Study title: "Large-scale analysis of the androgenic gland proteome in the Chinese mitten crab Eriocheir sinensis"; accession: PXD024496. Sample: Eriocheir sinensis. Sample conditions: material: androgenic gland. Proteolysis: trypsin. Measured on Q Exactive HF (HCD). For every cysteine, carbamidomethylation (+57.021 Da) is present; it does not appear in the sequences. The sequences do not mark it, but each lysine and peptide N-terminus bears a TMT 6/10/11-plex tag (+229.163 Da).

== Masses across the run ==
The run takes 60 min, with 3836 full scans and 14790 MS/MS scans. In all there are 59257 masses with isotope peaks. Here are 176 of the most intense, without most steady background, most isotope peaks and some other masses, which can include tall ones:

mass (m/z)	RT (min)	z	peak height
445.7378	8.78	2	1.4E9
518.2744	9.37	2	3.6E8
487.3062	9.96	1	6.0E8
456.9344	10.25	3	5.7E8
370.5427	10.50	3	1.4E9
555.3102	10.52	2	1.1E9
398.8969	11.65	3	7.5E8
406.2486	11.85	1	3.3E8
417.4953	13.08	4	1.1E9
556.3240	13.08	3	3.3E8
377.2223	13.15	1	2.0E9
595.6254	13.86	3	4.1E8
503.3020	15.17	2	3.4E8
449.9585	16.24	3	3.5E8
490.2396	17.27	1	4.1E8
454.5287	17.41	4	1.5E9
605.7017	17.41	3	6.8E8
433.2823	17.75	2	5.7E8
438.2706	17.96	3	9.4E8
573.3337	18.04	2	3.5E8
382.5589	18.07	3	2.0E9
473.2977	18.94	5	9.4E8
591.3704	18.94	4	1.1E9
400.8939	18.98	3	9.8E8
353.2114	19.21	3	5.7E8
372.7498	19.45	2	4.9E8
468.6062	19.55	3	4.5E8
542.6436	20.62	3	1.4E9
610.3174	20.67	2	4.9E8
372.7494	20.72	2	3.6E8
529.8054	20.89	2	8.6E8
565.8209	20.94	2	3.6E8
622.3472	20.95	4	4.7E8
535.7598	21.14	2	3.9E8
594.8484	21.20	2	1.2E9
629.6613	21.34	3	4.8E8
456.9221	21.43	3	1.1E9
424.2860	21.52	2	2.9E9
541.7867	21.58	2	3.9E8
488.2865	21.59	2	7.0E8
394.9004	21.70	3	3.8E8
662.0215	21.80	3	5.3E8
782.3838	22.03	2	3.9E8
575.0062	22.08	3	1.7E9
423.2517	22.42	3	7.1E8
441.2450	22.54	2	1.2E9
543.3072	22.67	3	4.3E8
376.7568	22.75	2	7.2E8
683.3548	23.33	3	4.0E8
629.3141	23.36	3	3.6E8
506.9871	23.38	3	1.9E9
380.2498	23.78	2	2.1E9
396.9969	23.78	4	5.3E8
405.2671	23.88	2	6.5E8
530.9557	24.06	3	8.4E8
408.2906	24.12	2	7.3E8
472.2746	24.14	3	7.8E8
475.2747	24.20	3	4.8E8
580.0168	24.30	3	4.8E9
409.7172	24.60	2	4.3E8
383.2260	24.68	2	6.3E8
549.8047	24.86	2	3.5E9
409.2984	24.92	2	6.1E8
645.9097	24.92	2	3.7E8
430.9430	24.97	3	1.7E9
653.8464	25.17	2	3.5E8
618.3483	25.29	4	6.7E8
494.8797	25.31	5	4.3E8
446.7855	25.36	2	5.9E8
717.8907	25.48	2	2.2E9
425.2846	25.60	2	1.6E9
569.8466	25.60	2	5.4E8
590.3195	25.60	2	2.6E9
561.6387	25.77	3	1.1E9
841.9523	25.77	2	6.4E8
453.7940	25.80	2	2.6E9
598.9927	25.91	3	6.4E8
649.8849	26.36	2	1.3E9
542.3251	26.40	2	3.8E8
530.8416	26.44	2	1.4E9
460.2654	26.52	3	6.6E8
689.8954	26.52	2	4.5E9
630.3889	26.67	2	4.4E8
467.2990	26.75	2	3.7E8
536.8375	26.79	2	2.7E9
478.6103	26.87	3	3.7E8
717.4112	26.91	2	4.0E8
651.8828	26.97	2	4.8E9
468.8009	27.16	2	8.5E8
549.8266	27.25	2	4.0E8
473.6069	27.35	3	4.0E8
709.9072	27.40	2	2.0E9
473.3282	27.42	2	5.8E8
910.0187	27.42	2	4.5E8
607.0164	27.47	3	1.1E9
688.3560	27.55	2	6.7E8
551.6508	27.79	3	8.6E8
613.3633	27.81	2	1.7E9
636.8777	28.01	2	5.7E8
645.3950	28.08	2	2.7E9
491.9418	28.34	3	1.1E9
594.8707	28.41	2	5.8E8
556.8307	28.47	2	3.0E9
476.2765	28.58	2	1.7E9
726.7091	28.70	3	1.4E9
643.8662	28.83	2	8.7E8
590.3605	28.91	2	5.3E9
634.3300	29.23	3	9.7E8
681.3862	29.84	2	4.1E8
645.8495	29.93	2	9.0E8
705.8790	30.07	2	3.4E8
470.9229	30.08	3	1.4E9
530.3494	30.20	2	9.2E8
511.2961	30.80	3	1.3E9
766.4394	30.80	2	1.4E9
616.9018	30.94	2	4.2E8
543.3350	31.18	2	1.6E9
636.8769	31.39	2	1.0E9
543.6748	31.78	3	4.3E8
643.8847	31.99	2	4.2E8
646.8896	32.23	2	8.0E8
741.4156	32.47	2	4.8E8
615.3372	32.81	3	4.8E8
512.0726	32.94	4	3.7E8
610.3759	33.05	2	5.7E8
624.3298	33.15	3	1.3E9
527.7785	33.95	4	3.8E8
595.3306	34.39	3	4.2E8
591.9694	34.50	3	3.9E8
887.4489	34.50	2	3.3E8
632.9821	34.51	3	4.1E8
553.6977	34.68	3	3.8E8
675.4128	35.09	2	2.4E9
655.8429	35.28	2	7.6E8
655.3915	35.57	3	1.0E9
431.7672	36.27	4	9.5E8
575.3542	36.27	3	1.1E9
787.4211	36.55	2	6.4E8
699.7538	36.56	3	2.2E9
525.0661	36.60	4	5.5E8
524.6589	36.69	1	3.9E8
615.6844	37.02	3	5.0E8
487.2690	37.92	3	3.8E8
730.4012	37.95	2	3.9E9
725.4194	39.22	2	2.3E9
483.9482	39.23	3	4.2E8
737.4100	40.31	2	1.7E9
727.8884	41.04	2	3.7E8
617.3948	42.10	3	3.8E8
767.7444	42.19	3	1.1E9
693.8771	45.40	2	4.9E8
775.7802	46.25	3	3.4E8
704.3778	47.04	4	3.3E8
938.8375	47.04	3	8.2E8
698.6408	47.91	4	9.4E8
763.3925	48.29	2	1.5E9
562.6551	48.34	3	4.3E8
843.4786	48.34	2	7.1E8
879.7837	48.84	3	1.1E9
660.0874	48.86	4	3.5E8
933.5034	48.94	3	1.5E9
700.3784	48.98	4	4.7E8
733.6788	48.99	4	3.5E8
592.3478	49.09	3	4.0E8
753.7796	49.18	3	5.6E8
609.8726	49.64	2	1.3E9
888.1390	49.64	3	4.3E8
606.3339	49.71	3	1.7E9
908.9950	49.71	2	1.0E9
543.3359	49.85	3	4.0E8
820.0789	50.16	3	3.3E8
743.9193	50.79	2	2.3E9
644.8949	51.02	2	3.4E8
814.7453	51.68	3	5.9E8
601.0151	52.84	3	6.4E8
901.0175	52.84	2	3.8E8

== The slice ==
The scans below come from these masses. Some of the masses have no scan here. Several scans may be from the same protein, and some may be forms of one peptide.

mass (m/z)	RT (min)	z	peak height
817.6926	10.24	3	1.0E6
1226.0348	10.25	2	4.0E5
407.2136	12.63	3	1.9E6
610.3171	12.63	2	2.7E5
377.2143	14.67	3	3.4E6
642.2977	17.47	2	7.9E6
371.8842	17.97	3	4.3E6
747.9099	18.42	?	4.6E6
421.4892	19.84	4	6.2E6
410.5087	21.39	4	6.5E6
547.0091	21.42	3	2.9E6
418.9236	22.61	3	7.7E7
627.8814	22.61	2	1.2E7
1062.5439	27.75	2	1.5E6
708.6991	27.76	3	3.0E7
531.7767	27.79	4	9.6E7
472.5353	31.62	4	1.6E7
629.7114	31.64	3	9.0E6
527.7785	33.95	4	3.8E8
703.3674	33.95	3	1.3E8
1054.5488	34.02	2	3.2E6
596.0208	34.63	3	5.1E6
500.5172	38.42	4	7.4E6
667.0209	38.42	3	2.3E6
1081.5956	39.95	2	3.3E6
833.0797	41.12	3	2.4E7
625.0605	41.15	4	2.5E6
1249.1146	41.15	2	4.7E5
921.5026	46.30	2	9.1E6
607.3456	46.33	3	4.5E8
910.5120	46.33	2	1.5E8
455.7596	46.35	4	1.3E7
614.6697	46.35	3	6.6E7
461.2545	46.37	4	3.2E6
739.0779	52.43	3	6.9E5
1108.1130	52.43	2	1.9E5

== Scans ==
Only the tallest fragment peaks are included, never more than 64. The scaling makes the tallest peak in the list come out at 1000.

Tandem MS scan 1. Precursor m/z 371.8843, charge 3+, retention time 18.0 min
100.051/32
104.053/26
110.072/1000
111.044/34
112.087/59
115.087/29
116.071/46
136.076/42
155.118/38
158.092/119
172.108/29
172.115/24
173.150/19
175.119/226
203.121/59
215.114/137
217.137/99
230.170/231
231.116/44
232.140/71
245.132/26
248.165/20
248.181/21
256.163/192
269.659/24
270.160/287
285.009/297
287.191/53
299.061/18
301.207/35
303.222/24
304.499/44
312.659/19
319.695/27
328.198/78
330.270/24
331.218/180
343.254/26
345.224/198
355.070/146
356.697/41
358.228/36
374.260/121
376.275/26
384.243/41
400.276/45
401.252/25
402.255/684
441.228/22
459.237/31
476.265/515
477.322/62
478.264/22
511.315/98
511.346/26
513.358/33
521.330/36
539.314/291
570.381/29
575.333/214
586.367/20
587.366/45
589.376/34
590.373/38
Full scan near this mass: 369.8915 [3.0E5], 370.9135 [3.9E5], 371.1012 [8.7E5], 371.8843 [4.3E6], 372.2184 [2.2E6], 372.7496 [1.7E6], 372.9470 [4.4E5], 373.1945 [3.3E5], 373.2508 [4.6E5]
Peptide matches:
1) TAHVMLGR 99%
From: Hemocyanin subunit 6 (K4EJG5, Eriocheir sinensis)
Ion assignments: 175.119 y1 | 232.140 y2 | 345.224 y3 | 476.265 y4 | 575.333 y5 | 356.697 y6++ | 331.218 b1 | 402.255 b2 | 539.314 b3 | 270.160 b3++ | 319.695 b4++ | 158.092 y1-NH3 | 215.114 y2-NH3 | 328.198 y3-NH3 | 459.237 y4-NH3 | 384.243 b2-H2O | 303.222 a1 | 374.260 a2 | 511.315 a3 | 203.121 internal-VM-CO | 217.137 internal-ML-CO | 231.116 internal-VM | 245.132 internal-ML | 104.053 imm(M) | 110.072 imm(H) | 112.087 imm(R-NH3) | 230.170 tag ion

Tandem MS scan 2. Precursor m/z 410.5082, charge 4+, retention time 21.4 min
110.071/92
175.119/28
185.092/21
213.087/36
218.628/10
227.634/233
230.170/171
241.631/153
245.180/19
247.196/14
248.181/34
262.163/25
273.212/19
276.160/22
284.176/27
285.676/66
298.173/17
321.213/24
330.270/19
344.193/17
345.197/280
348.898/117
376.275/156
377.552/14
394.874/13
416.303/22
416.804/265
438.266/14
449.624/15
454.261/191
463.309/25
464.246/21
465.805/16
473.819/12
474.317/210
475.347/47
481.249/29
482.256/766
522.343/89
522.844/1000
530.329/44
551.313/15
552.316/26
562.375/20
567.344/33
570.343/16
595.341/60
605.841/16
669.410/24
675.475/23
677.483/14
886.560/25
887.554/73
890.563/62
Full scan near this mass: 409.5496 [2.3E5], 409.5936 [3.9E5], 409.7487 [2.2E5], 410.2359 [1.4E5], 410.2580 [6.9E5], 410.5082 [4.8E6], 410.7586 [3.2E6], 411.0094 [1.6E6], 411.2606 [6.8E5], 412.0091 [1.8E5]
Peptide matches:
1) DHLPDKVK 99%
From: Eukaryotic translation initiation factor 6 (EIF6, A0AAF0Z556, Eriocheir sinensis)
Ion assignments: 376.275 y1 | 475.347 y2 | 416.804 y3++ | 474.317 y4++ | 522.844 y5++ | 348.898 y5+++ | 345.197 b1 | 482.256 b2 | 241.631 b2++ | 595.341 b3 | 298.173 b3++ | 465.805 y4-NH3++ | 464.246 b2-H2O | 454.261 a2 | 567.344 a3 | 185.092 internal-PD-CO | 213.087 internal-PD | 570.343 internal-PDK | 669.410 internal-PDKV | 110.071 imm(H) | 230.170 tag ion

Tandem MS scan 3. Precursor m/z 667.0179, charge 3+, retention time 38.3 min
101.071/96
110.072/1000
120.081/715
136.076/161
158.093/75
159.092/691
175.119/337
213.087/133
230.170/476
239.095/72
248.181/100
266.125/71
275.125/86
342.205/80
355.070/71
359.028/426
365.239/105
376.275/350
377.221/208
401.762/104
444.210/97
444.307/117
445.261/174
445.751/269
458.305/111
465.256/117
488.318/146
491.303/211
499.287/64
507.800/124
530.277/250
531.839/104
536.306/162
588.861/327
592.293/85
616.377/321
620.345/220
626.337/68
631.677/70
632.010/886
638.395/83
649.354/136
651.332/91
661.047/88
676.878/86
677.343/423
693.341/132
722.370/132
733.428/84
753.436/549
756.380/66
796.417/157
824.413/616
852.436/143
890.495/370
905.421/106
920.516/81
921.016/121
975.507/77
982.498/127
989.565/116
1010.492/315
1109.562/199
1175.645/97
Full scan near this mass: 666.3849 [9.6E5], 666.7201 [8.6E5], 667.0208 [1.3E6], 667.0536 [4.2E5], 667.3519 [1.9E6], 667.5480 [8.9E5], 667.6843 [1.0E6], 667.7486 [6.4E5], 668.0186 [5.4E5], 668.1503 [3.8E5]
Peptide matches:
1) GENFFWVHHQLTVR 99%
From: Hemocyanin subunit 6 (K4EJG5, Eriocheir sinensis)
Ion assignments: 175.119 y1 | 488.318 y4 | 616.377 y5 | 753.436 y6 | 377.221 y6++ | 890.495 y7 | 445.751 y7++ | 989.565 y8 | 1175.645 y9 | 530.277 b3 | 677.343 b4 | 824.413 b5 | 1010.492 b6 | 1109.562 b7 | 756.380 b10++ | 158.093 y1-NH3 | 649.354 a4 | 796.417 a5 | 982.498 a6 | 266.125 internal-HQ | 275.125 internal-HH | 101.071 imm(Q) | 110.072 imm(H) | 120.081 imm(F) | 159.092 imm(W) | 230.170 tag ion

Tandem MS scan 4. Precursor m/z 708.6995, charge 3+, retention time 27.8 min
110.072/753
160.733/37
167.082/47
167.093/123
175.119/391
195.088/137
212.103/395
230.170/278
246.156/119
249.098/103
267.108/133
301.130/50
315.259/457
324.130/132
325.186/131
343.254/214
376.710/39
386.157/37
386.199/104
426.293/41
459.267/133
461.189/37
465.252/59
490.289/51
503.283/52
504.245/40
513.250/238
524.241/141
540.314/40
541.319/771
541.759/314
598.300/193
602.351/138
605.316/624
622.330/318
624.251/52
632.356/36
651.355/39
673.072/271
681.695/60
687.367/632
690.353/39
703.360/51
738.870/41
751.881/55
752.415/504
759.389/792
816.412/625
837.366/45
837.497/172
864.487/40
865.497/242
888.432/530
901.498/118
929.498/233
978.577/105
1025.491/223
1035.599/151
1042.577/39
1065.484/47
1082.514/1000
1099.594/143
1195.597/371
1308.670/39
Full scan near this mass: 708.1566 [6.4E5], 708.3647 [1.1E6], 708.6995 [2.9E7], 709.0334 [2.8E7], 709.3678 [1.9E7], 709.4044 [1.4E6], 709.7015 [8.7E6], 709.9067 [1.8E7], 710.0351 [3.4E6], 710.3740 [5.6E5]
Peptide matches:
1) IM[+15.9949]DPNIIGHEHYNVAR 99%
From: ATP synthase subunit beta (ATPase, A0AAF0Z413, Eriocheir sinensis)
Ion assignments: 175.119 y1 | 246.156 y2 | 459.267 y4 | 622.330 y5 | 759.389 y6 | 888.432 y7 | 1025.491 y8 | 513.250 y8++ | 1082.514 y9 | 541.759 y9++ | 1195.597 y10 | 598.300 y10++ | 1308.670 y11 | 343.254 b1 | 490.289 b2 | 605.316 b3 | 816.412 b5 | 929.498 b6 | 1042.577 b7 | 1099.594 b8 | 751.881 b11++ | 504.245 y8-H2O++ | 1065.484 y9-NH3 | 426.293 b2-CH4SO | 541.319 b3-CH4SO | 752.415 b5-CH4SO | 865.497 b6-CH4SO | 978.577 b7-CH4SO | 1035.599 b8-CH4SO | 315.259 a1 | 901.498 a6 | 687.367 prec-CH4SO+++ | 167.093 internal-GH-CO | 195.088 internal-GH | 212.103 internal-PN | 249.098 internal-HE-H2O | 267.108 internal-HE | 301.130 internal-HY | 324.130 internal-GHE | 325.186 internal-PNI | 461.189 internal-GHEH | 110.072 imm(H) | 230.170 tag ion

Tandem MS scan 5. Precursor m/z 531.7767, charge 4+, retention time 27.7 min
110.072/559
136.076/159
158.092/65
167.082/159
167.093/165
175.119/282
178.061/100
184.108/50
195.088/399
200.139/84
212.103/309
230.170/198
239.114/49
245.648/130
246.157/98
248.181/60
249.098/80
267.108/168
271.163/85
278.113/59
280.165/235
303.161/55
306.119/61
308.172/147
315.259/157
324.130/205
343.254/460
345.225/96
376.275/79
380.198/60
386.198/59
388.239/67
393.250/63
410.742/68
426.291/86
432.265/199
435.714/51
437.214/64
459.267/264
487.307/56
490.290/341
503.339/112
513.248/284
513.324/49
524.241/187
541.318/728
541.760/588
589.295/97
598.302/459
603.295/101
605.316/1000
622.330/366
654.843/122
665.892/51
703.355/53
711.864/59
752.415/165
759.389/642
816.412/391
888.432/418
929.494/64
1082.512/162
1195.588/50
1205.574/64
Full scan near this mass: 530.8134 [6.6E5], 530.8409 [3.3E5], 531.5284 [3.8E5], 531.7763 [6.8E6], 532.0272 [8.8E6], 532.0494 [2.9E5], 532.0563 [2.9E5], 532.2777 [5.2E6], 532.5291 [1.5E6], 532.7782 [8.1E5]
The same neutral mass as scan 4, in a different charge state and at about the same time. The peaks in common include that scan's y5, y6, y7, y8++, y9, y9++, y10 and y10++.
Peptide matches:
1) IM[+15.9949]DPNIIGHEHYNVAR 99%
From: ATP synthase subunit beta (ATPase, A0AAF0Z413, Eriocheir sinensis)
Ion assignments: 175.119 y1 | 246.157 y2 | 345.225 y3 | 459.267 y4 | 622.330 y5 | 759.389 y6 | 380.198 y6++ | 888.432 y7 | 513.248 y8++ | 1082.512 y9 | 541.760 y9++ | 1195.588 y10 | 598.302 y10++ | 654.843 y11++ | 711.864 y12++ | 343.254 b1 | 490.290 b2 | 605.316 b3 | 816.412 b5 | 929.494 b6 | 158.092 y1-NH3 | 435.714 y7-H2O++ | 589.295 y10-H2O++ | 703.355 y12-NH3++ | 426.291 b2-CH4SO | 541.318 b3-CH4SO | 752.415 b5-CH4SO | 315.259 a1 | 167.093 internal-GH-CO | 184.108 internal-PN-CO | 195.088 internal-GH | 212.103 internal-PN | 239.114 internal-HE-CO | 249.098 internal-HE-H2O | 267.108 internal-HE | 278.113 internal-YN | 306.119 internal-GHE-H2O | 308.172 internal-IGH | 324.130 internal-GHE | 437.214 internal-IGHE | 110.072 imm(H) | 136.076 imm(Y) | 230.170 tag ion

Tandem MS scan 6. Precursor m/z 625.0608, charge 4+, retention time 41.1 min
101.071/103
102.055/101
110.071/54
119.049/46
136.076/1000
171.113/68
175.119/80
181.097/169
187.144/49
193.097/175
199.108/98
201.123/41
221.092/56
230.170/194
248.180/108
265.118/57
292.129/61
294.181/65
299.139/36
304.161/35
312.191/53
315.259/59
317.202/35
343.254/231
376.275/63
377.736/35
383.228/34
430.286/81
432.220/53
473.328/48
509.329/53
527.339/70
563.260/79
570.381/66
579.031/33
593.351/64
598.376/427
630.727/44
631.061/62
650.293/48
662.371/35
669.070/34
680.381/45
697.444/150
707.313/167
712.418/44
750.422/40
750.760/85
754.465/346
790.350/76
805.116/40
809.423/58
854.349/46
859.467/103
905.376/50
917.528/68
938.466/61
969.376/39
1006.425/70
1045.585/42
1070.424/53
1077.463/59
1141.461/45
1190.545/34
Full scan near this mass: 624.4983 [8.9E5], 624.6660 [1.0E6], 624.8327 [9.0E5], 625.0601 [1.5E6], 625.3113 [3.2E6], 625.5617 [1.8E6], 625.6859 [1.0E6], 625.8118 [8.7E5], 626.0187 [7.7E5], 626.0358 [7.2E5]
Peptide matches:
1) IPSAVGYQPTLATDM[+15.9949]GSMQER 99%
From: ATP synthase subunit beta (ATPase, A0AAF0Z413, Eriocheir sinensis)
Ion assignments: 175.119 y1 | 304.161 y2 | 432.220 y3 | 563.260 y4 | 650.293 y5 | 707.313 y6 | 854.349 y7 | 969.376 y8 | 1070.424 y9 | 1141.461 y10 | 343.254 b1 | 527.339 b3 | 598.376 b4 | 697.444 b5 | 754.465 b6 | 917.528 b7 | 1045.585 b8 | 790.350 y7-CH4SO | 905.376 y8-CH4SO | 1006.425 y9-CH4SO | 1077.463 y10-CH4SO | 1190.545 y11-CH4SO | 509.329 b3-H2O | 315.259 a1 | 570.381 a4 | 171.113 internal-AV | 181.097 internal-PT-H2O | 193.097 internal-GY-CO | 199.108 internal-PT | 221.092 internal-GY | 292.129 internal-YQ | 294.181 internal-PTL-H2O | 312.191 internal-PTL | 383.228 internal-PTLA | 101.071 imm(Q) | 102.055 imm(E) | 136.076 imm(Y) | 230.170 tag ion

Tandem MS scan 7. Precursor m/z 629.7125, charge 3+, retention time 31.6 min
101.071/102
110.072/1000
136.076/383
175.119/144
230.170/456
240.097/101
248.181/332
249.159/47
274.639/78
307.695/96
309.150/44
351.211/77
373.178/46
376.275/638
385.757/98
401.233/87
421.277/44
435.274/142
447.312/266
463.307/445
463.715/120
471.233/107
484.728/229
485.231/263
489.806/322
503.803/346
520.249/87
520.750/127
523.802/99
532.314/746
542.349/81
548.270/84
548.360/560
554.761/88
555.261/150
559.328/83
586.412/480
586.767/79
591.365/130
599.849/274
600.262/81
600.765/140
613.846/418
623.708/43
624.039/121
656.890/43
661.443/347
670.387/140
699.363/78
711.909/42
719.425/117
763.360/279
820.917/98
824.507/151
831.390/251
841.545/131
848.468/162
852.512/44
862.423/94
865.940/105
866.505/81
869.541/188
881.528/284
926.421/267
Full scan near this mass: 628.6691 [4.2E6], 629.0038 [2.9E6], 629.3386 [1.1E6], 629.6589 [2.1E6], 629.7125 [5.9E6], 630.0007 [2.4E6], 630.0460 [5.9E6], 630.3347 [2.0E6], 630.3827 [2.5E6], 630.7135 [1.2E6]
Peptide matches:
1) IRDAIAHGYITAK 98%
From: Hemocyanin subunit 6 (K4EJG5, Eriocheir sinensis)
Ion assignments: 376.275 y1 | 447.312 y2 | 548.360 y3 | 661.443 y4 | 824.507 y5 | 881.528 y6 | 307.695 b3++ | 869.541 b6 | 435.274 b6++ | 503.803 b7++ | 532.314 b8++ | 613.846 b9++ | 670.387 b10++ | 852.512 b6-NH3 | 523.802 b8-NH3++ | 711.909 b11-H2O++ | 841.545 a6 | 623.708 prec-H2O+++ | 624.039 prec-NH3+++ | 471.233 internal-HGYI | 110.072 imm(H) | 136.076 imm(Y) | 230.170 tag ion

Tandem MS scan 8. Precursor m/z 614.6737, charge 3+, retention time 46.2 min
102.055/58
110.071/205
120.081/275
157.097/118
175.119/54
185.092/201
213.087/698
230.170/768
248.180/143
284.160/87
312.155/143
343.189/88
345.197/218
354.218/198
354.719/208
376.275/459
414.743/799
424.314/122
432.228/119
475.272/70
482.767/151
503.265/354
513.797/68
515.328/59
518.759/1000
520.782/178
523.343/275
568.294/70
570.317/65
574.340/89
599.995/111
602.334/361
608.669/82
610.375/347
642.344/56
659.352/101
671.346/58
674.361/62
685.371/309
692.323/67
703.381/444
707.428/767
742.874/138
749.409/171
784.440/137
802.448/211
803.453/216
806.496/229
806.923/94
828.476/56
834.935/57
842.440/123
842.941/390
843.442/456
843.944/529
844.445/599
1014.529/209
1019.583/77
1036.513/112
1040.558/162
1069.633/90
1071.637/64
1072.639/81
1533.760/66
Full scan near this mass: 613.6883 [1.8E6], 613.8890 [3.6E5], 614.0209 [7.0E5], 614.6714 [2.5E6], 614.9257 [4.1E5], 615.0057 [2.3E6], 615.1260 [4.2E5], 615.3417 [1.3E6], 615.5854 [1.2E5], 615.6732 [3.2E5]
Peptide matches:
1) DSAVTVPDVPSFK with a sodium ion in place of a proton (+21.982 Da) (unlocalised) 90%
From: Hemocyanin subunit 6 (K4EJG5, Eriocheir sinensis)
Ion assignments: 376.275 y1 | 523.343 y2 | 610.375 y3 | 707.428 y4 | 354.218 y4++ | 806.496 y5 | 1040.558 y7 | 520.782 y7++ | 570.317 y8++ | 749.409 y12++ | 345.197 b1 | 432.228 b2 | 503.265 b3 | 602.334 b4 | 703.381 b5 | 802.448 b6 | 1036.513 b8 | 685.371 b5-H2O | 784.440 b6-H2O | 475.272 a3 | 574.340 a4 | 608.669 prec-H2O+++ | 284.160 internal-VPS | 120.081 imm(F) | 230.170 tag ion | 803.453 b6 13C

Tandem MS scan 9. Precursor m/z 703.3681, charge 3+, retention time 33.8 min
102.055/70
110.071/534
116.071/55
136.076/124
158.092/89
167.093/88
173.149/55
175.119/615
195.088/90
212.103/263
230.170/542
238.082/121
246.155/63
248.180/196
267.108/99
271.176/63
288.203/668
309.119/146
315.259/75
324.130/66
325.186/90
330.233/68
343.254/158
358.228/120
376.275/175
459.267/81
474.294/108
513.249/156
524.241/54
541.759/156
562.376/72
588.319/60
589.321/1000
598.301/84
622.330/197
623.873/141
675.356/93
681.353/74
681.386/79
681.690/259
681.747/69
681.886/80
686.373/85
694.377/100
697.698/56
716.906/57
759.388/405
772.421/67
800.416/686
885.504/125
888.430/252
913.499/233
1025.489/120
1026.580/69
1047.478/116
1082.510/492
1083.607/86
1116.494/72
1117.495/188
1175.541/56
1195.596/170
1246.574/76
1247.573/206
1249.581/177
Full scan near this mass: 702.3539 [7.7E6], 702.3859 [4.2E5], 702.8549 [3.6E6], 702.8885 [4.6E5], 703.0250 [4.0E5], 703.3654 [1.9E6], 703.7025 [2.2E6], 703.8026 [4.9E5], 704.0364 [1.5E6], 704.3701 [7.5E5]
Relative to scan 4, this peptide measures about 15.99 Da lighter. Recurring here: that scan's y6, y7, y8, y8++, y9, y9++, y10 and y10++. Moved by the same mass: that scan's b2 to 474.294, b3 to 589.321, b5 to 800.416, b6 to 913.499, b7 to 1026.580.
Peptide matches:
1) IMDPNIIGHEHYNVAR 99%
From: ATP synthase subunit beta (ATPase, A0AAF0Z413, Eriocheir sinensis)
Ion assignments: 175.119 y1 | 246.155 y2 | 459.267 y4 | 622.330 y5 | 759.388 y6 | 888.430 y7 | 1025.489 y8 | 513.249 y8++ | 1082.510 y9 | 541.759 y9++ | 1195.596 y10 | 598.301 y10++ | 343.254 b1 | 474.294 b2 | 589.321 b3 | 686.373 b4 | 800.416 b5 | 913.499 b6 | 1026.580 b7 | 1083.607 b8 | 675.356 b10++ | 158.092 y1-NH3 | 315.259 a1 | 772.421 a5 | 885.504 a6 | 697.698 prec-NH3+++ | 167.093 internal-GH-CO | 195.088 internal-GH | 212.103 internal-PN | 267.108 internal-HE | 324.130 internal-GHE | 325.186 internal-PNI | 102.055 imm(E) | 110.071 imm(H) | 136.076 imm(Y) | 230.170 tag ion

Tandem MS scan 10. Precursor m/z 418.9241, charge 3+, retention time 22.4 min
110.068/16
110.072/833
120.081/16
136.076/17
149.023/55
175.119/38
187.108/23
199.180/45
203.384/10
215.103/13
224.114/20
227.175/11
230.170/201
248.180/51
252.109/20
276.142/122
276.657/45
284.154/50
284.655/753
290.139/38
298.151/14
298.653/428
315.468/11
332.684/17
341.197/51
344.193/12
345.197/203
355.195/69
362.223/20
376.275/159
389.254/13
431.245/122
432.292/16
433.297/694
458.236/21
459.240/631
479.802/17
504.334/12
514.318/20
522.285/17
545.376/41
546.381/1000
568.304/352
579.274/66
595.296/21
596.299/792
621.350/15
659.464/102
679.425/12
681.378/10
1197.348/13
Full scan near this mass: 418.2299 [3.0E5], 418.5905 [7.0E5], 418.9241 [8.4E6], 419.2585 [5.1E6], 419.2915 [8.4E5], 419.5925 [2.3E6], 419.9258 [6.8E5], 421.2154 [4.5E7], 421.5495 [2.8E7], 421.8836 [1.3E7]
Peptide matches:
1) DNHILGK 99%
From: Heat shock protein 70 cognate 3 (HSC70-3, A0A158SHM1, Eriocheir sinensis)
Ion assignments: 376.275 y1 | 433.297 y2 | 546.381 y3 | 659.464 y4 | 345.197 b1 | 459.240 b2 | 596.299 b3 | 298.653 b3++ | 355.195 b4++ | 579.274 b3-NH3 | 290.139 b3-NH3++ | 431.245 a2 | 568.304 a3 | 199.180 internal-IL-CO | 224.114 internal-NH-CO | 227.175 internal-IL | 252.109 internal-NH | 110.072 imm(H) | 230.170 tag ion

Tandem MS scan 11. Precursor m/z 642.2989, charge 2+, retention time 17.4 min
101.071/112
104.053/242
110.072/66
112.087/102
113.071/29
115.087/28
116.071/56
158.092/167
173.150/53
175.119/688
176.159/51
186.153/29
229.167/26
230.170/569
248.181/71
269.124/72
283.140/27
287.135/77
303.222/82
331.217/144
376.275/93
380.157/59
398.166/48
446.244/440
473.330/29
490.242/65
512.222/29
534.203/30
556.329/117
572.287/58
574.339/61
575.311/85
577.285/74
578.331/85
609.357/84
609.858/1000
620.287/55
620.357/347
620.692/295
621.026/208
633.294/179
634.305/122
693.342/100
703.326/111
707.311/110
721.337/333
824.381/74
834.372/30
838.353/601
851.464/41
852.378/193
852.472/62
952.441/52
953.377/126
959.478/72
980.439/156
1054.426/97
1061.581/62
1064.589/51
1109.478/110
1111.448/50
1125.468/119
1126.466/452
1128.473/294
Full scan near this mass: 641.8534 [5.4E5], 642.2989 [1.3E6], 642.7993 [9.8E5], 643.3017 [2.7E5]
Peptide matches:
1) TDMGSMQER 99%
From: ATP synthase subunit beta (ATPase, A0AAF0Z413, Eriocheir sinensis)
Ion assignments: 175.119 y1 | 707.311 y6 | 838.353 y7 | 953.377 y8 | 331.217 b1 | 446.244 b2 | 577.285 b3 | 634.305 b4 | 721.337 b5 | 852.378 b6 | 980.439 b7 | 1109.478 b8 | 158.092 y1-NH3 | 287.135 y2-NH3 | 703.326 b5-H2O | 834.372 b6-H2O | 303.222 a1 | 693.342 a5 | 824.381 a6 | 952.441 a7 | 633.294 prec-H2O++ | 101.071 imm(Q) | 104.053 imm(M) | 112.087 imm(R-NH3) | 230.170 tag ion

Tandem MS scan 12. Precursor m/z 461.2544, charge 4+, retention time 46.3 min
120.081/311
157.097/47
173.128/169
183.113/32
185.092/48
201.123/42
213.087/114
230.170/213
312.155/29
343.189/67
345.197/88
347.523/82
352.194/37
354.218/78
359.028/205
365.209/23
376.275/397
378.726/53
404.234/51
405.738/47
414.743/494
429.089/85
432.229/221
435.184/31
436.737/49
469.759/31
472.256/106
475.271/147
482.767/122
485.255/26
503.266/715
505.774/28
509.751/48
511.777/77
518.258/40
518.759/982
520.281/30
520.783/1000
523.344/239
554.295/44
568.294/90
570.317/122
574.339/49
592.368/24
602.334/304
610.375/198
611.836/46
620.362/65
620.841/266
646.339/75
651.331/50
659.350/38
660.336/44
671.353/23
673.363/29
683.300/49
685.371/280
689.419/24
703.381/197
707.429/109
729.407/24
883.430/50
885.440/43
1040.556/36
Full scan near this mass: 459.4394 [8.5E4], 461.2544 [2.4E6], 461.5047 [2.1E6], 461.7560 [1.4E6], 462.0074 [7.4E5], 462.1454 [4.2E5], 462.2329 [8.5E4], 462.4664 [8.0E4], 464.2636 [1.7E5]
Same neutral mass as scan 8, at another charge and at about the same time. The peaks in common include that scan's y1, y2, y3, y4, y4++, y7, y7++ and y8++.
Peptide matches:
1) DSAVTVPDVPSFK plus a sodium ion in place of a proton (+21.982 Da), site not determined 90%
From: Hemocyanin subunit 6 (K4EJG5, Eriocheir sinensis)
Ion assignments: 376.275 y1 | 523.344 y2 | 610.375 y3 | 707.429 y4 | 354.218 y4++ | 472.256 y6++ | 1040.556 y7 | 520.783 y7++ | 570.317 y8++ | 620.841 y9++ | 345.197 b1 | 432.229 b2 | 503.266 b3 | 602.334 b4 | 703.381 b5 | 592.368 y3-H2O | 689.419 y4-H2O | 511.777 y7-H2O++ | 611.836 y9-H2O++ | 485.255 b3-H2O | 685.371 b5-H2O | 404.234 a2 | 475.271 a3 | 574.339 a4 | 157.097 internal-PS-CO | 173.128 internal-VT-CO | 183.113 internal-VT-H2O | 185.092 internal-PS | 201.123 internal-VT | 435.184 internal-TVPD[+21.9819] | 120.081 imm(F) | 230.170 tag ion

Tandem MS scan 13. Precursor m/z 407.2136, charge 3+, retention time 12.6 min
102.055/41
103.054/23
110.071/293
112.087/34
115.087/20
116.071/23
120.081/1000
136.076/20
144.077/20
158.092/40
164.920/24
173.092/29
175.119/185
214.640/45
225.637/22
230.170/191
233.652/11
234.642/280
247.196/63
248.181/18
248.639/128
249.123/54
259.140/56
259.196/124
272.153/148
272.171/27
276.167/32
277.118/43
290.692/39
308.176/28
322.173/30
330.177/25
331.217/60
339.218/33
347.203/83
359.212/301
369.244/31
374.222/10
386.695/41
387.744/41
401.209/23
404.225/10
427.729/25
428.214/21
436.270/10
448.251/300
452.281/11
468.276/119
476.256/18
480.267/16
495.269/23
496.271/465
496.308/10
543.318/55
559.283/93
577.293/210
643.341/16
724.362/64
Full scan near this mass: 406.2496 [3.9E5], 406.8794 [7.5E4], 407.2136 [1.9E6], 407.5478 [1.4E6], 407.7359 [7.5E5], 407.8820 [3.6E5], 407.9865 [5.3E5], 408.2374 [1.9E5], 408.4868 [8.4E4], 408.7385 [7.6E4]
Peptide matches:
1) EHFETATR 99%
From: Hemocyanin subunit 6 (K4EJG5, Eriocheir sinensis)
Ion assignments: 175.119 y1 | 276.167 y2 | 347.203 y3 | 448.251 y4 | 577.293 y5 | 724.362 y6 | 359.212 b1 | 496.271 b2 | 248.639 b2++ | 643.341 b3 | 322.173 b3++ | 386.695 b4++ | 158.092 y1-NH3 | 259.140 y2-NH3 | 330.177 y3-NH3 | 559.283 y5-H2O | 428.214 b5-H2O++ | 331.217 a1 | 468.276 a2 | 401.209 prec-H2O+++ | 173.092 internal-TA | 249.123 internal-FE-CO | 277.118 internal-FE | 102.055 imm(E) | 110.071 imm(H) | 112.087 imm(R-NH3) | 120.081 imm(F) | 230.170 tag ion

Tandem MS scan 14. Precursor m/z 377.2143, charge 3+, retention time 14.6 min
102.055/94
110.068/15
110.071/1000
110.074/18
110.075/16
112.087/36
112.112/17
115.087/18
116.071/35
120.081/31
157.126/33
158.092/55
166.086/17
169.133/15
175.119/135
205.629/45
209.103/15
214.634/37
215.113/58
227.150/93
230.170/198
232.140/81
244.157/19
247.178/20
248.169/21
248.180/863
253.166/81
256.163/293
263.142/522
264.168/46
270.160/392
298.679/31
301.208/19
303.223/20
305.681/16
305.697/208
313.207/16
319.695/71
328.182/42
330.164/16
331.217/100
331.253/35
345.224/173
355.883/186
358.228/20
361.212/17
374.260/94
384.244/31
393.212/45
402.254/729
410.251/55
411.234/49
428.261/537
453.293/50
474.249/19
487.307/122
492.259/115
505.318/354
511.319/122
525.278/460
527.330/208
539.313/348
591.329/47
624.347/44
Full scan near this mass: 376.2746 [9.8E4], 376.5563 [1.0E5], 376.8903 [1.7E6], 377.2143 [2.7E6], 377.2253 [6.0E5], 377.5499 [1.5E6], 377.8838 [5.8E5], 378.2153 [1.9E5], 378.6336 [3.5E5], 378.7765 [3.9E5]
Against scan 1, this peptide measures about 15.99 Da heavier. Shared peaks include that scan's b1, b2, b3, b3++, b4++, y1, y2 and y3. Moved by the same mass: scan 1's y4 to 492.259, y5 to 591.329.
Peptide matches:
1) TAHVM[+15.9949]LGR 99%
From: Hemocyanin subunit 6 (K4EJG5, Eriocheir sinensis)
Ion assignments: 175.119 y1 | 232.140 y2 | 345.224 y3 | 492.259 y4 | 591.329 y5 | 331.217 b1 | 402.254 b2 | 539.313 b3 | 270.160 b3++ | 319.695 b4++ | 393.212 b5++ | 158.092 y1-NH3 | 215.113 y2-NH3 | 428.261 y4-CH4SO | 474.249 y4-H2O | 527.330 y5-CH4SO | 384.244 b2-H2O | 303.223 a1 | 374.260 a2 | 511.319 a3 | 355.883 prec-CH4SO+++ | 209.103 internal-AH | 110.071 imm(H) | 112.087 imm(R-NH3) | 230.170 tag ion

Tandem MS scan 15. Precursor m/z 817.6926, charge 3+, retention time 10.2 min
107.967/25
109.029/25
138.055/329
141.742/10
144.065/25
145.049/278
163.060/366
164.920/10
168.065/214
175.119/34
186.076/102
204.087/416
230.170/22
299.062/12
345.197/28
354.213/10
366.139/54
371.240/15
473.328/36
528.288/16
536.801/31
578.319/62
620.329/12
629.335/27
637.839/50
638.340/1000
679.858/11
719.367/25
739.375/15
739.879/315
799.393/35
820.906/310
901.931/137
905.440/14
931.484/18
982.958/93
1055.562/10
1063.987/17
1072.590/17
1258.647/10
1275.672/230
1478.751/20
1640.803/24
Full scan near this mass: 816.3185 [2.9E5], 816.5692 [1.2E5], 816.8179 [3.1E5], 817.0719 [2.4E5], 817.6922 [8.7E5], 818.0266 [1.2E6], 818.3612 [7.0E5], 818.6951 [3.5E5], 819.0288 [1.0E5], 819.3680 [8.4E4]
Peptide matches:
1) DN[+1378.4757]ATAPVR 90%
From: Integrin beta (A0A0G3BIA0, Eriocheir sinensis)
Ion assignments: 175.119 y1 | 371.240 y3 | 345.197 b1 | 354.213 y3-NH3 | 138.055 HexNAc fragment oxonium | 144.065 HexNAc fragment oxonium | 168.065 HexNAc-2H2O oxonium | 186.076 HexNAc-H2O oxonium | 204.087 HexNAc oxonium | 366.139 HexHexNAc oxonium | 536.801 Y0++ | 638.340 Y1++ | 739.879 Y2++ | 820.906 Y3++ | 901.931 Y4++ | 982.958 Y5++ | 1072.590 Y0 | 1275.672 Y1 | 1478.751 Y2 | 1640.803 Y3 | 230.170 tag ion

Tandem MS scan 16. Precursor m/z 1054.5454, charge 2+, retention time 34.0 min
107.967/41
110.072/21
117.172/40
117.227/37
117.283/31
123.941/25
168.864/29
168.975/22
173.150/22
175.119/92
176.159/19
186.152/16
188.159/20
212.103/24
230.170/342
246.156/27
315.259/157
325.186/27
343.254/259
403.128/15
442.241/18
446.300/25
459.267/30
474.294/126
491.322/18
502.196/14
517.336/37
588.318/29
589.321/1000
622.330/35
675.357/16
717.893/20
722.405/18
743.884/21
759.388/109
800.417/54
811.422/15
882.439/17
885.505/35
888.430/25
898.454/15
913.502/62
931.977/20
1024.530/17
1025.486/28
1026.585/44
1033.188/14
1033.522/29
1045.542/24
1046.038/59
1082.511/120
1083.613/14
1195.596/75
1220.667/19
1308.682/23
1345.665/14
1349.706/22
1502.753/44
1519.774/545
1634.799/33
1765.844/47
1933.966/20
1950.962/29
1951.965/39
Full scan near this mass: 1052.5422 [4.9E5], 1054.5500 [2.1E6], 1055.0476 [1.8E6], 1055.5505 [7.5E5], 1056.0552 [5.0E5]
The same neutral mass as scan 9, in a different charge state and at about the same time. Shared peaks include that scan's y2, y4, y5, y6, y7, y8, y9 and y10.
Peptide matches:
1) IMDPNIIGHEHYNVAR 99%
From: ATP synthase subunit beta (ATPase, A0AAF0Z413, Eriocheir sinensis)
Ion assignments: 175.119 y1 | 246.156 y2 | 459.267 y4 | 622.330 y5 | 759.388 y6 | 888.430 y7 | 1025.486 y8 | 1082.511 y9 | 1195.596 y10 | 1308.682 y11 | 1519.774 y13 | 1634.799 y14 | 1765.844 y15 | 343.254 b1 | 474.294 b2 | 589.321 b3 | 800.417 b5 | 913.502 b6 | 1026.585 b7 | 1083.613 b8 | 1220.667 b9 | 1349.706 b10 | 675.357 b10++ | 743.884 b11++ | 882.439 b13++ | 931.977 b14++ | 1933.966 b15 | 442.241 y4-NH3 | 1502.753 y13-NH3 | 315.259 a1 | 446.300 a2 | 885.505 a6 | 1045.542 prec-H2O++ | 1046.038 prec-NH3++ | 212.103 internal-PN | 325.186 internal-PNI | 110.072 imm(H) | 230.170 tag ion

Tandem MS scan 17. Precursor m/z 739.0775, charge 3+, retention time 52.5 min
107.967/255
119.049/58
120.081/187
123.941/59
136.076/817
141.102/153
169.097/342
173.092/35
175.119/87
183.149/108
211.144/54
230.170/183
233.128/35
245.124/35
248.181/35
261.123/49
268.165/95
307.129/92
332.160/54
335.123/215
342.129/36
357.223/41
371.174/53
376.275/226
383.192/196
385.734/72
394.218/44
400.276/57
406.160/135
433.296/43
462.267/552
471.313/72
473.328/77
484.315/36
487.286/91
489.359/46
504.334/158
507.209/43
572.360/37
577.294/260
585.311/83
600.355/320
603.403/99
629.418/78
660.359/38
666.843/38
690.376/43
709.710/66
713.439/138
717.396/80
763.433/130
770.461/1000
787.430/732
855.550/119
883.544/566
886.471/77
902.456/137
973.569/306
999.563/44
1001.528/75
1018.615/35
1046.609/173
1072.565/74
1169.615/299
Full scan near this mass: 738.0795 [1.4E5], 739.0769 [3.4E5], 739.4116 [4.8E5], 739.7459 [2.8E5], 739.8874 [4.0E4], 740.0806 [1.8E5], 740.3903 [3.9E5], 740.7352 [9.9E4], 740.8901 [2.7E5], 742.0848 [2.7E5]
Peptide matches:
1) GIAELGIYPAVDPLDSISR 99%
From: ATP synthase subunit beta (ATPase, A0AAF0Z413, Eriocheir sinensis)
Ion assignments: 175.119 y1 | 462.267 y4 | 577.294 y5 | 690.376 y6 | 787.430 y7 | 394.218 y7++ | 902.456 y8 | 1001.528 y9 | 1072.565 y10 | 1169.615 y11 | 585.311 y11++ | 666.843 y12++ | 400.276 b2 | 471.313 b3 | 600.355 b4 | 713.439 b5 | 770.461 b6 | 883.544 b7 | 1046.609 b8 | 245.124 y2-NH3 | 357.223 y3-H2O | 572.360 a4 | 855.550 a7 | 1018.615 a8 | 141.102 internal-PA-CO | 169.097 internal-PA | 183.149 internal-PL-CO | 211.144 internal-PL | 233.128 internal-YP-CO | 261.123 internal-YP | 268.165 internal-PAV | 332.160 internal-YPA | 383.192 internal-PAVD | 136.076 imm(Y) | 230.170 tag ion

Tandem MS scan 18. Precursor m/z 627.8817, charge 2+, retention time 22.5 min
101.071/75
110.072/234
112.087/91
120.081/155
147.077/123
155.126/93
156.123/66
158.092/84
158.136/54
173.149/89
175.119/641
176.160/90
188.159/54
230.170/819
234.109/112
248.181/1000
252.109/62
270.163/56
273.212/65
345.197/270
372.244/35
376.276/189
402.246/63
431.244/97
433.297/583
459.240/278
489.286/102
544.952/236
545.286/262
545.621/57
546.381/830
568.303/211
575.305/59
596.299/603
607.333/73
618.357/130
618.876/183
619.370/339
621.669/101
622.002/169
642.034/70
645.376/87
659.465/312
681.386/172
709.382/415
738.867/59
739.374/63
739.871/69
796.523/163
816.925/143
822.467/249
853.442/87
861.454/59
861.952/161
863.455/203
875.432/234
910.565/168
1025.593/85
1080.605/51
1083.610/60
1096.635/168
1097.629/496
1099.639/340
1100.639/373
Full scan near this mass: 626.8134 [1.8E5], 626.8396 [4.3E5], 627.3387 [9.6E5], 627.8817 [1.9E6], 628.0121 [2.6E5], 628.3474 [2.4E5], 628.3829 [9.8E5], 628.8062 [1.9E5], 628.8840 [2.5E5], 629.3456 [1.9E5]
Same neutral mass as scan 10, in a different charge state and at about the same time. Recurring here: scan 10's b1, b2, b3, y1, y2, y3 and y4.
Peptide matches:
1) DNHILGK 99%
From: Heat shock protein 70 cognate 3 (HSC70-3, A0A158SHM1, Eriocheir sinensis)
Ion assignments: 376.276 y1 | 433.297 y2 | 546.381 y3 | 659.465 y4 | 796.523 y5 | 910.565 y6 | 345.197 b1 | 459.240 b2 | 596.299 b3 | 709.382 b4 | 822.467 b5 | 431.244 a2 | 568.303 a3 | 681.386 a4 | 618.876 prec-H2O++ | 619.370 prec-NH3++ | 110.072 imm(H) | 230.170 tag ion

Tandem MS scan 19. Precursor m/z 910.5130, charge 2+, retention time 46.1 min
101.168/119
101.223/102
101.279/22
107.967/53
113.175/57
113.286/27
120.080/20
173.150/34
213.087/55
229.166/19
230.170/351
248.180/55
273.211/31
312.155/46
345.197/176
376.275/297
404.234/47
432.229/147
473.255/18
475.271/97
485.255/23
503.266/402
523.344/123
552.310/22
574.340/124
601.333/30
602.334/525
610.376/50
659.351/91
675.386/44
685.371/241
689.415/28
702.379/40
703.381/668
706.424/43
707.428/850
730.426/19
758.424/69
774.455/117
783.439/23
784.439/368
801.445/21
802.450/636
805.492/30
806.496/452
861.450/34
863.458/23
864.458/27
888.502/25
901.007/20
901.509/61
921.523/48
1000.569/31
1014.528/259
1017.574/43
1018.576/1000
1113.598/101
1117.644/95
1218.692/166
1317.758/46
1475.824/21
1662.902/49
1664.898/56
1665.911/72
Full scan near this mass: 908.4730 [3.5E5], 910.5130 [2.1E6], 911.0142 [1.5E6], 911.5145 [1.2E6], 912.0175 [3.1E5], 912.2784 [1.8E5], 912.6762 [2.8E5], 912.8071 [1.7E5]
Relative to scan 12, this peptide measures about 21.98 Da lighter. The peaks in common include scan 12's b2, b3, b4, b5, y1, y2, y3 and y4. Shifted by that mass: that scan's y7 to 1018.576.
Peptide matches:
1) DSAVTVPDVPSFK 99%
From: Hemocyanin subunit 6 (K4EJG5, Eriocheir sinensis)
Ion assignments: 376.275 y1 | 523.344 y2 | 610.376 y3 | 707.428 y4 | 806.496 y5 | 921.523 y6 | 1018.576 y7 | 1117.644 y8 | 1218.692 y9 | 1317.758 y10 | 1475.824 y12 | 345.197 b1 | 432.229 b2 | 503.266 b3 | 602.334 b4 | 703.381 b5 | 802.450 b6 | 1014.528 b8 | 1113.598 b9 | 689.415 y4-H2O | 1000.569 y7-H2O | 601.333 y9-NH3++ | 485.255 b3-H2O | 685.371 b5-H2O | 784.439 b6-H2O | 404.234 a2 | 475.271 a3 | 574.340 a4 | 675.386 a5 | 774.455 a6 | 901.509 prec-H2O++ | 213.087 internal-PD | 312.155 internal-VPD | 120.080 imm(F) | 230.170 tag ion

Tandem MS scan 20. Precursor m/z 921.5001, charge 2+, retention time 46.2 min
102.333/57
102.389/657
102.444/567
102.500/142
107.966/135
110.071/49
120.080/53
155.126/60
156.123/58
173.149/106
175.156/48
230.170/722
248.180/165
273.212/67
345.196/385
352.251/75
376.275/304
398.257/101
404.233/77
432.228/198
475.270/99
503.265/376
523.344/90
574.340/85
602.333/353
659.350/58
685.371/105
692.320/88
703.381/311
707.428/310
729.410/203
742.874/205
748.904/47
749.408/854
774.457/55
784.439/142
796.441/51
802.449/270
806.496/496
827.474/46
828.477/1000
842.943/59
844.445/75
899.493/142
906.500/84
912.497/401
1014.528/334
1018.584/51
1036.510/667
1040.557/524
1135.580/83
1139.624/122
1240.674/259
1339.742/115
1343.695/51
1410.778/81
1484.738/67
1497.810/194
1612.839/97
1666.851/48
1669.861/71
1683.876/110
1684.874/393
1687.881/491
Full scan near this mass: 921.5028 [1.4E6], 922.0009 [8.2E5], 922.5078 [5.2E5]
Same neutral mass as scan 12, in a different charge state and at about the same time. Recurring here: scan 12's b2, b3, b4, b5, y1, y2, y4 and y7.
Peptide matches:
1) DSAVTVPDVPSFK with a sodium ion in place of a proton (+21.982 Da); the site is not settled 90%
From: Hemocyanin subunit 6 (K4EJG5, Eriocheir sinensis)
Ion assignments: 376.275 y1 | 523.344 y2 | 707.428 y4 | 806.496 y5 | 1040.557 y7 | 1139.624 y8 | 1240.674 y9 | 1339.742 y10 | 1410.778 y11 | 1497.810 y12 | 749.408 y12++ | 345.196 b1 | 432.228 b2 | 503.265 b3 | 602.333 b4 | 703.381 b5 | 802.449 b6 | 1036.510 b8 | 1135.580 b9 | 685.371 b5-H2O | 784.439 b6-H2O | 404.233 a2 | 475.270 a3 | 574.340 a4 | 774.457 a6 | 912.497 prec-H2O++ | 120.080 imm(F) | 230.170 tag ion

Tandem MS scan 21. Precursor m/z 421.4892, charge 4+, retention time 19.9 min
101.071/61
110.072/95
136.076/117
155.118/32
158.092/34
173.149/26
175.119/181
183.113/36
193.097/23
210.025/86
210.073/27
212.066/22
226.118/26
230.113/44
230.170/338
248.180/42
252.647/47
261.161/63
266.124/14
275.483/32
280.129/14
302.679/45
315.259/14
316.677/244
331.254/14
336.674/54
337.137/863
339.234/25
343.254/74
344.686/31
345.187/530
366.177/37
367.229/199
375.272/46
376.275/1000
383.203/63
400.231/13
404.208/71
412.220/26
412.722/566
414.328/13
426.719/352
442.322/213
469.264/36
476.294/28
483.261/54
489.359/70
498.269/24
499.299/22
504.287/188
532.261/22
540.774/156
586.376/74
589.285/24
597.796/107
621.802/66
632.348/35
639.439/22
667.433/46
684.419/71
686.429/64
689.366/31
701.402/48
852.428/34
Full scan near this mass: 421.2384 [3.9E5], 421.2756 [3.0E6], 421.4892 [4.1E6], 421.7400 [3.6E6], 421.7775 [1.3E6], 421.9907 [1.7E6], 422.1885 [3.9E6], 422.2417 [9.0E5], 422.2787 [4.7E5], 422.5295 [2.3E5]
Peptide matches:
1) HHQGYIN[+0.9840]NLK 85%
From: superoxide dismutase (MnSOD, I6LKW8, Eriocheir sinensis)
Ion assignments: 376.275 y1 | 489.359 y2 | 367.229 b1 | 504.287 b2 | 252.647 b2++ | 632.348 b3 | 316.677 b3++ | 689.366 b4 | 345.187 b4++ | 852.428 b5 | 426.719 b5++ | 483.261 b6++ | 540.774 b7++ | 597.796 b8++ | 586.376 y3-NH3 | 701.402 y4-NH3 | 336.674 b4-NH3++ | 532.261 b7-NH3++ | 589.285 b8-NH3++ | 339.234 a1 | 476.294 a2 | 266.124 internal-HQ | 101.071 imm(Q) | 110.072 imm(H) | 136.076 imm(Y) | 230.170 tag ion

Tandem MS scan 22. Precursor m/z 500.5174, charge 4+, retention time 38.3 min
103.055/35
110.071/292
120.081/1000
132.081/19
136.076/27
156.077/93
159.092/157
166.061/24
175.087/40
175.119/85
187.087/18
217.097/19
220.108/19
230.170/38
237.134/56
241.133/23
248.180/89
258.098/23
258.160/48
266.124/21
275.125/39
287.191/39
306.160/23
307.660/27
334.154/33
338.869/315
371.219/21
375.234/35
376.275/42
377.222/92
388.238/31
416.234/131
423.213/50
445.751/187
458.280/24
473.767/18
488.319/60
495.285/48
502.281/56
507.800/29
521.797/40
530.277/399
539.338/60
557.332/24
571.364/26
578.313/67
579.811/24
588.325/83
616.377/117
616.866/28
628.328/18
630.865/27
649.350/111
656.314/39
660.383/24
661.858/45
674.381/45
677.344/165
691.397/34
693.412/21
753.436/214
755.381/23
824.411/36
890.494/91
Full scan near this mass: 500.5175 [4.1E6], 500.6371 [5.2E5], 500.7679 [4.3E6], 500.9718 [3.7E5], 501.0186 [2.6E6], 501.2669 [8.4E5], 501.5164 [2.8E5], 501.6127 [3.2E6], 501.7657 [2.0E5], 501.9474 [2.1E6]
Same neutral mass as scan 3, in a different charge state and at about the same time. Recurring here: scan 3's b5, y1, y4, y5, y6, y6++, y7 and y7++.
Peptide matches:
1) GENFFWVHHQLTVR 99%
From: Hemocyanin subunit 6 (K4EJG5, Eriocheir sinensis)
Ion assignments: 175.119 y1 | 375.234 y3 | 488.319 y4 | 616.377 y5 | 753.436 y6 | 377.222 y6++ | 890.494 y7 | 445.751 y7++ | 495.285 y8++ | 588.325 y9++ | 661.858 y10++ | 287.191 b1 | 416.234 b2 | 530.277 b3 | 677.344 b4 | 824.411 b5 | 579.811 y9-NH3++ | 388.238 a2 | 502.281 a3 | 649.350 a4 | 237.134 internal-VH | 266.124 internal-HQ | 275.125 internal-HH | 306.160 internal-FW-CO | 334.154 internal-FW | 423.213 internal-WVH | 110.071 imm(H) | 120.081 imm(F) | 159.092 imm(W) | 230.170 tag ion

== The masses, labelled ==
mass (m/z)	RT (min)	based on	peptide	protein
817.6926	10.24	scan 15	DN[+1378.4757]ATAPVR	Integrin beta (A0A0G3BIA0)
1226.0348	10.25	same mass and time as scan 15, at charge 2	DN[+1378.4757]ATAPVR	Integrin beta (A0A0G3BIA0)
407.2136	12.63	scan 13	EHFETATR	Hemocyanin subunit 6 (K4EJG5)
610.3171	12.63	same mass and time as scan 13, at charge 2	EHFETATR	Hemocyanin subunit 6 (K4EJG5)
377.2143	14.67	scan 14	TAHVM[+15.9949]LGR	Hemocyanin subunit 6 (K4EJG5)
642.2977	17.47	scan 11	TDMGSMQER	ATPase
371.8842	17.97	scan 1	TAHVMLGR	Hemocyanin subunit 6 (K4EJG5)
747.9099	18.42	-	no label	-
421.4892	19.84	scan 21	HHQGYIN[+0.9840]NLK	MnSOD
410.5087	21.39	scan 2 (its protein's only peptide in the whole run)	DHLPDKVK	EIF6 (rests on one peptide)
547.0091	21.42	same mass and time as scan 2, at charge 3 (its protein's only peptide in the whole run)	DHLPDKVK	EIF6 (rests on one peptide)
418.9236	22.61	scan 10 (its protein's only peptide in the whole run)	DNHILGK	HSC70-3 (rests on one peptide)
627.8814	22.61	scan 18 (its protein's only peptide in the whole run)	DNHILGK	HSC70-3 (rests on one peptide)
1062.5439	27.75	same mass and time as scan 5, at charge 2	IM[+15.9949]DPNIIGHEHYNVAR	ATPase
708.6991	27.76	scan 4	IM[+15.9949]DPNIIGHEHYNVAR	ATPase
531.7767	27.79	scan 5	IM[+15.9949]DPNIIGHEHYNVAR	ATPase
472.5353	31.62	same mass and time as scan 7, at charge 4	IRDAIAHGYITAK	Hemocyanin subunit 6 (K4EJG5)
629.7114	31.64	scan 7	IRDAIAHGYITAK	Hemocyanin subunit 6 (K4EJG5)
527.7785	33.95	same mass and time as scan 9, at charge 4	IMDPNIIGHEHYNVAR	ATPase
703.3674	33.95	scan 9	IMDPNIIGHEHYNVAR	ATPase
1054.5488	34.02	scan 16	IMDPNIIGHEHYNVAR	ATPase
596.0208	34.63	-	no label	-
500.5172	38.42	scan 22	GENFFWVHHQLTVR	Hemocyanin subunit 6 (K4EJG5)
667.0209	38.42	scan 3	GENFFWVHHQLTVR	Hemocyanin subunit 6 (K4EJG5)
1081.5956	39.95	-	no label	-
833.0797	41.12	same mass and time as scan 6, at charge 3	IPSAVGYQPTLATDM[+15.9949]GSMQER	ATPase
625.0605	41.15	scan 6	IPSAVGYQPTLATDM[+15.9949]GSMQER	ATPase
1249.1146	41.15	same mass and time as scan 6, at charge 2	IPSAVGYQPTLATDM[+15.9949]GSMQER	ATPase
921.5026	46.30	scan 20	DSAVTVPDVPSFK plus a sodium ion in place of a proton (+21.982 Da), site not determined	Hemocyanin subunit 6 (K4EJG5)
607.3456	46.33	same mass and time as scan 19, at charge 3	DSAVTVPDVPSFK	Hemocyanin subunit 6 (K4EJG5)
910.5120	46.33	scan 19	DSAVTVPDVPSFK	Hemocyanin subunit 6 (K4EJG5)
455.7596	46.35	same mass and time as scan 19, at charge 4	DSAVTVPDVPSFK	Hemocyanin subunit 6 (K4EJG5)
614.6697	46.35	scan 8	DSAVTVPDVPSFK and a sodium ion in place of a proton (+21.982 Da), position not fixed by the fragments	Hemocyanin subunit 6 (K4EJG5)
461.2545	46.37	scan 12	DSAVTVPDVPSFK plus a sodium ion in place of a proton (+21.982 Da), site not determined	Hemocyanin subunit 6 (K4EJG5)
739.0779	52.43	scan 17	GIAELGIYPAVDPLDSISR	ATPase
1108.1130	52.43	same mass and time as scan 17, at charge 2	GIAELGIYPAVDPLDSISR	ATPase

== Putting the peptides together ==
- Scans 1, 3, 7, 8, 12, 13, 14, 19, 20 and 22: 5 peptides of Hemocyanin subunit 6 (K4EJG5, Eriocheir sinensis). These scans cover residues 252-265, 331-343, 381-388, 404-411 and 560-572 of its 688 residues.
- Scans 4, 5, 6, 9, 11, 16 and 17: 4 peptides of ATP synthase subunit beta (ATPase, A0AAF0Z413, Eriocheir sinensis). These scans cover residues 322-342 and 385-419 of its 525 residues.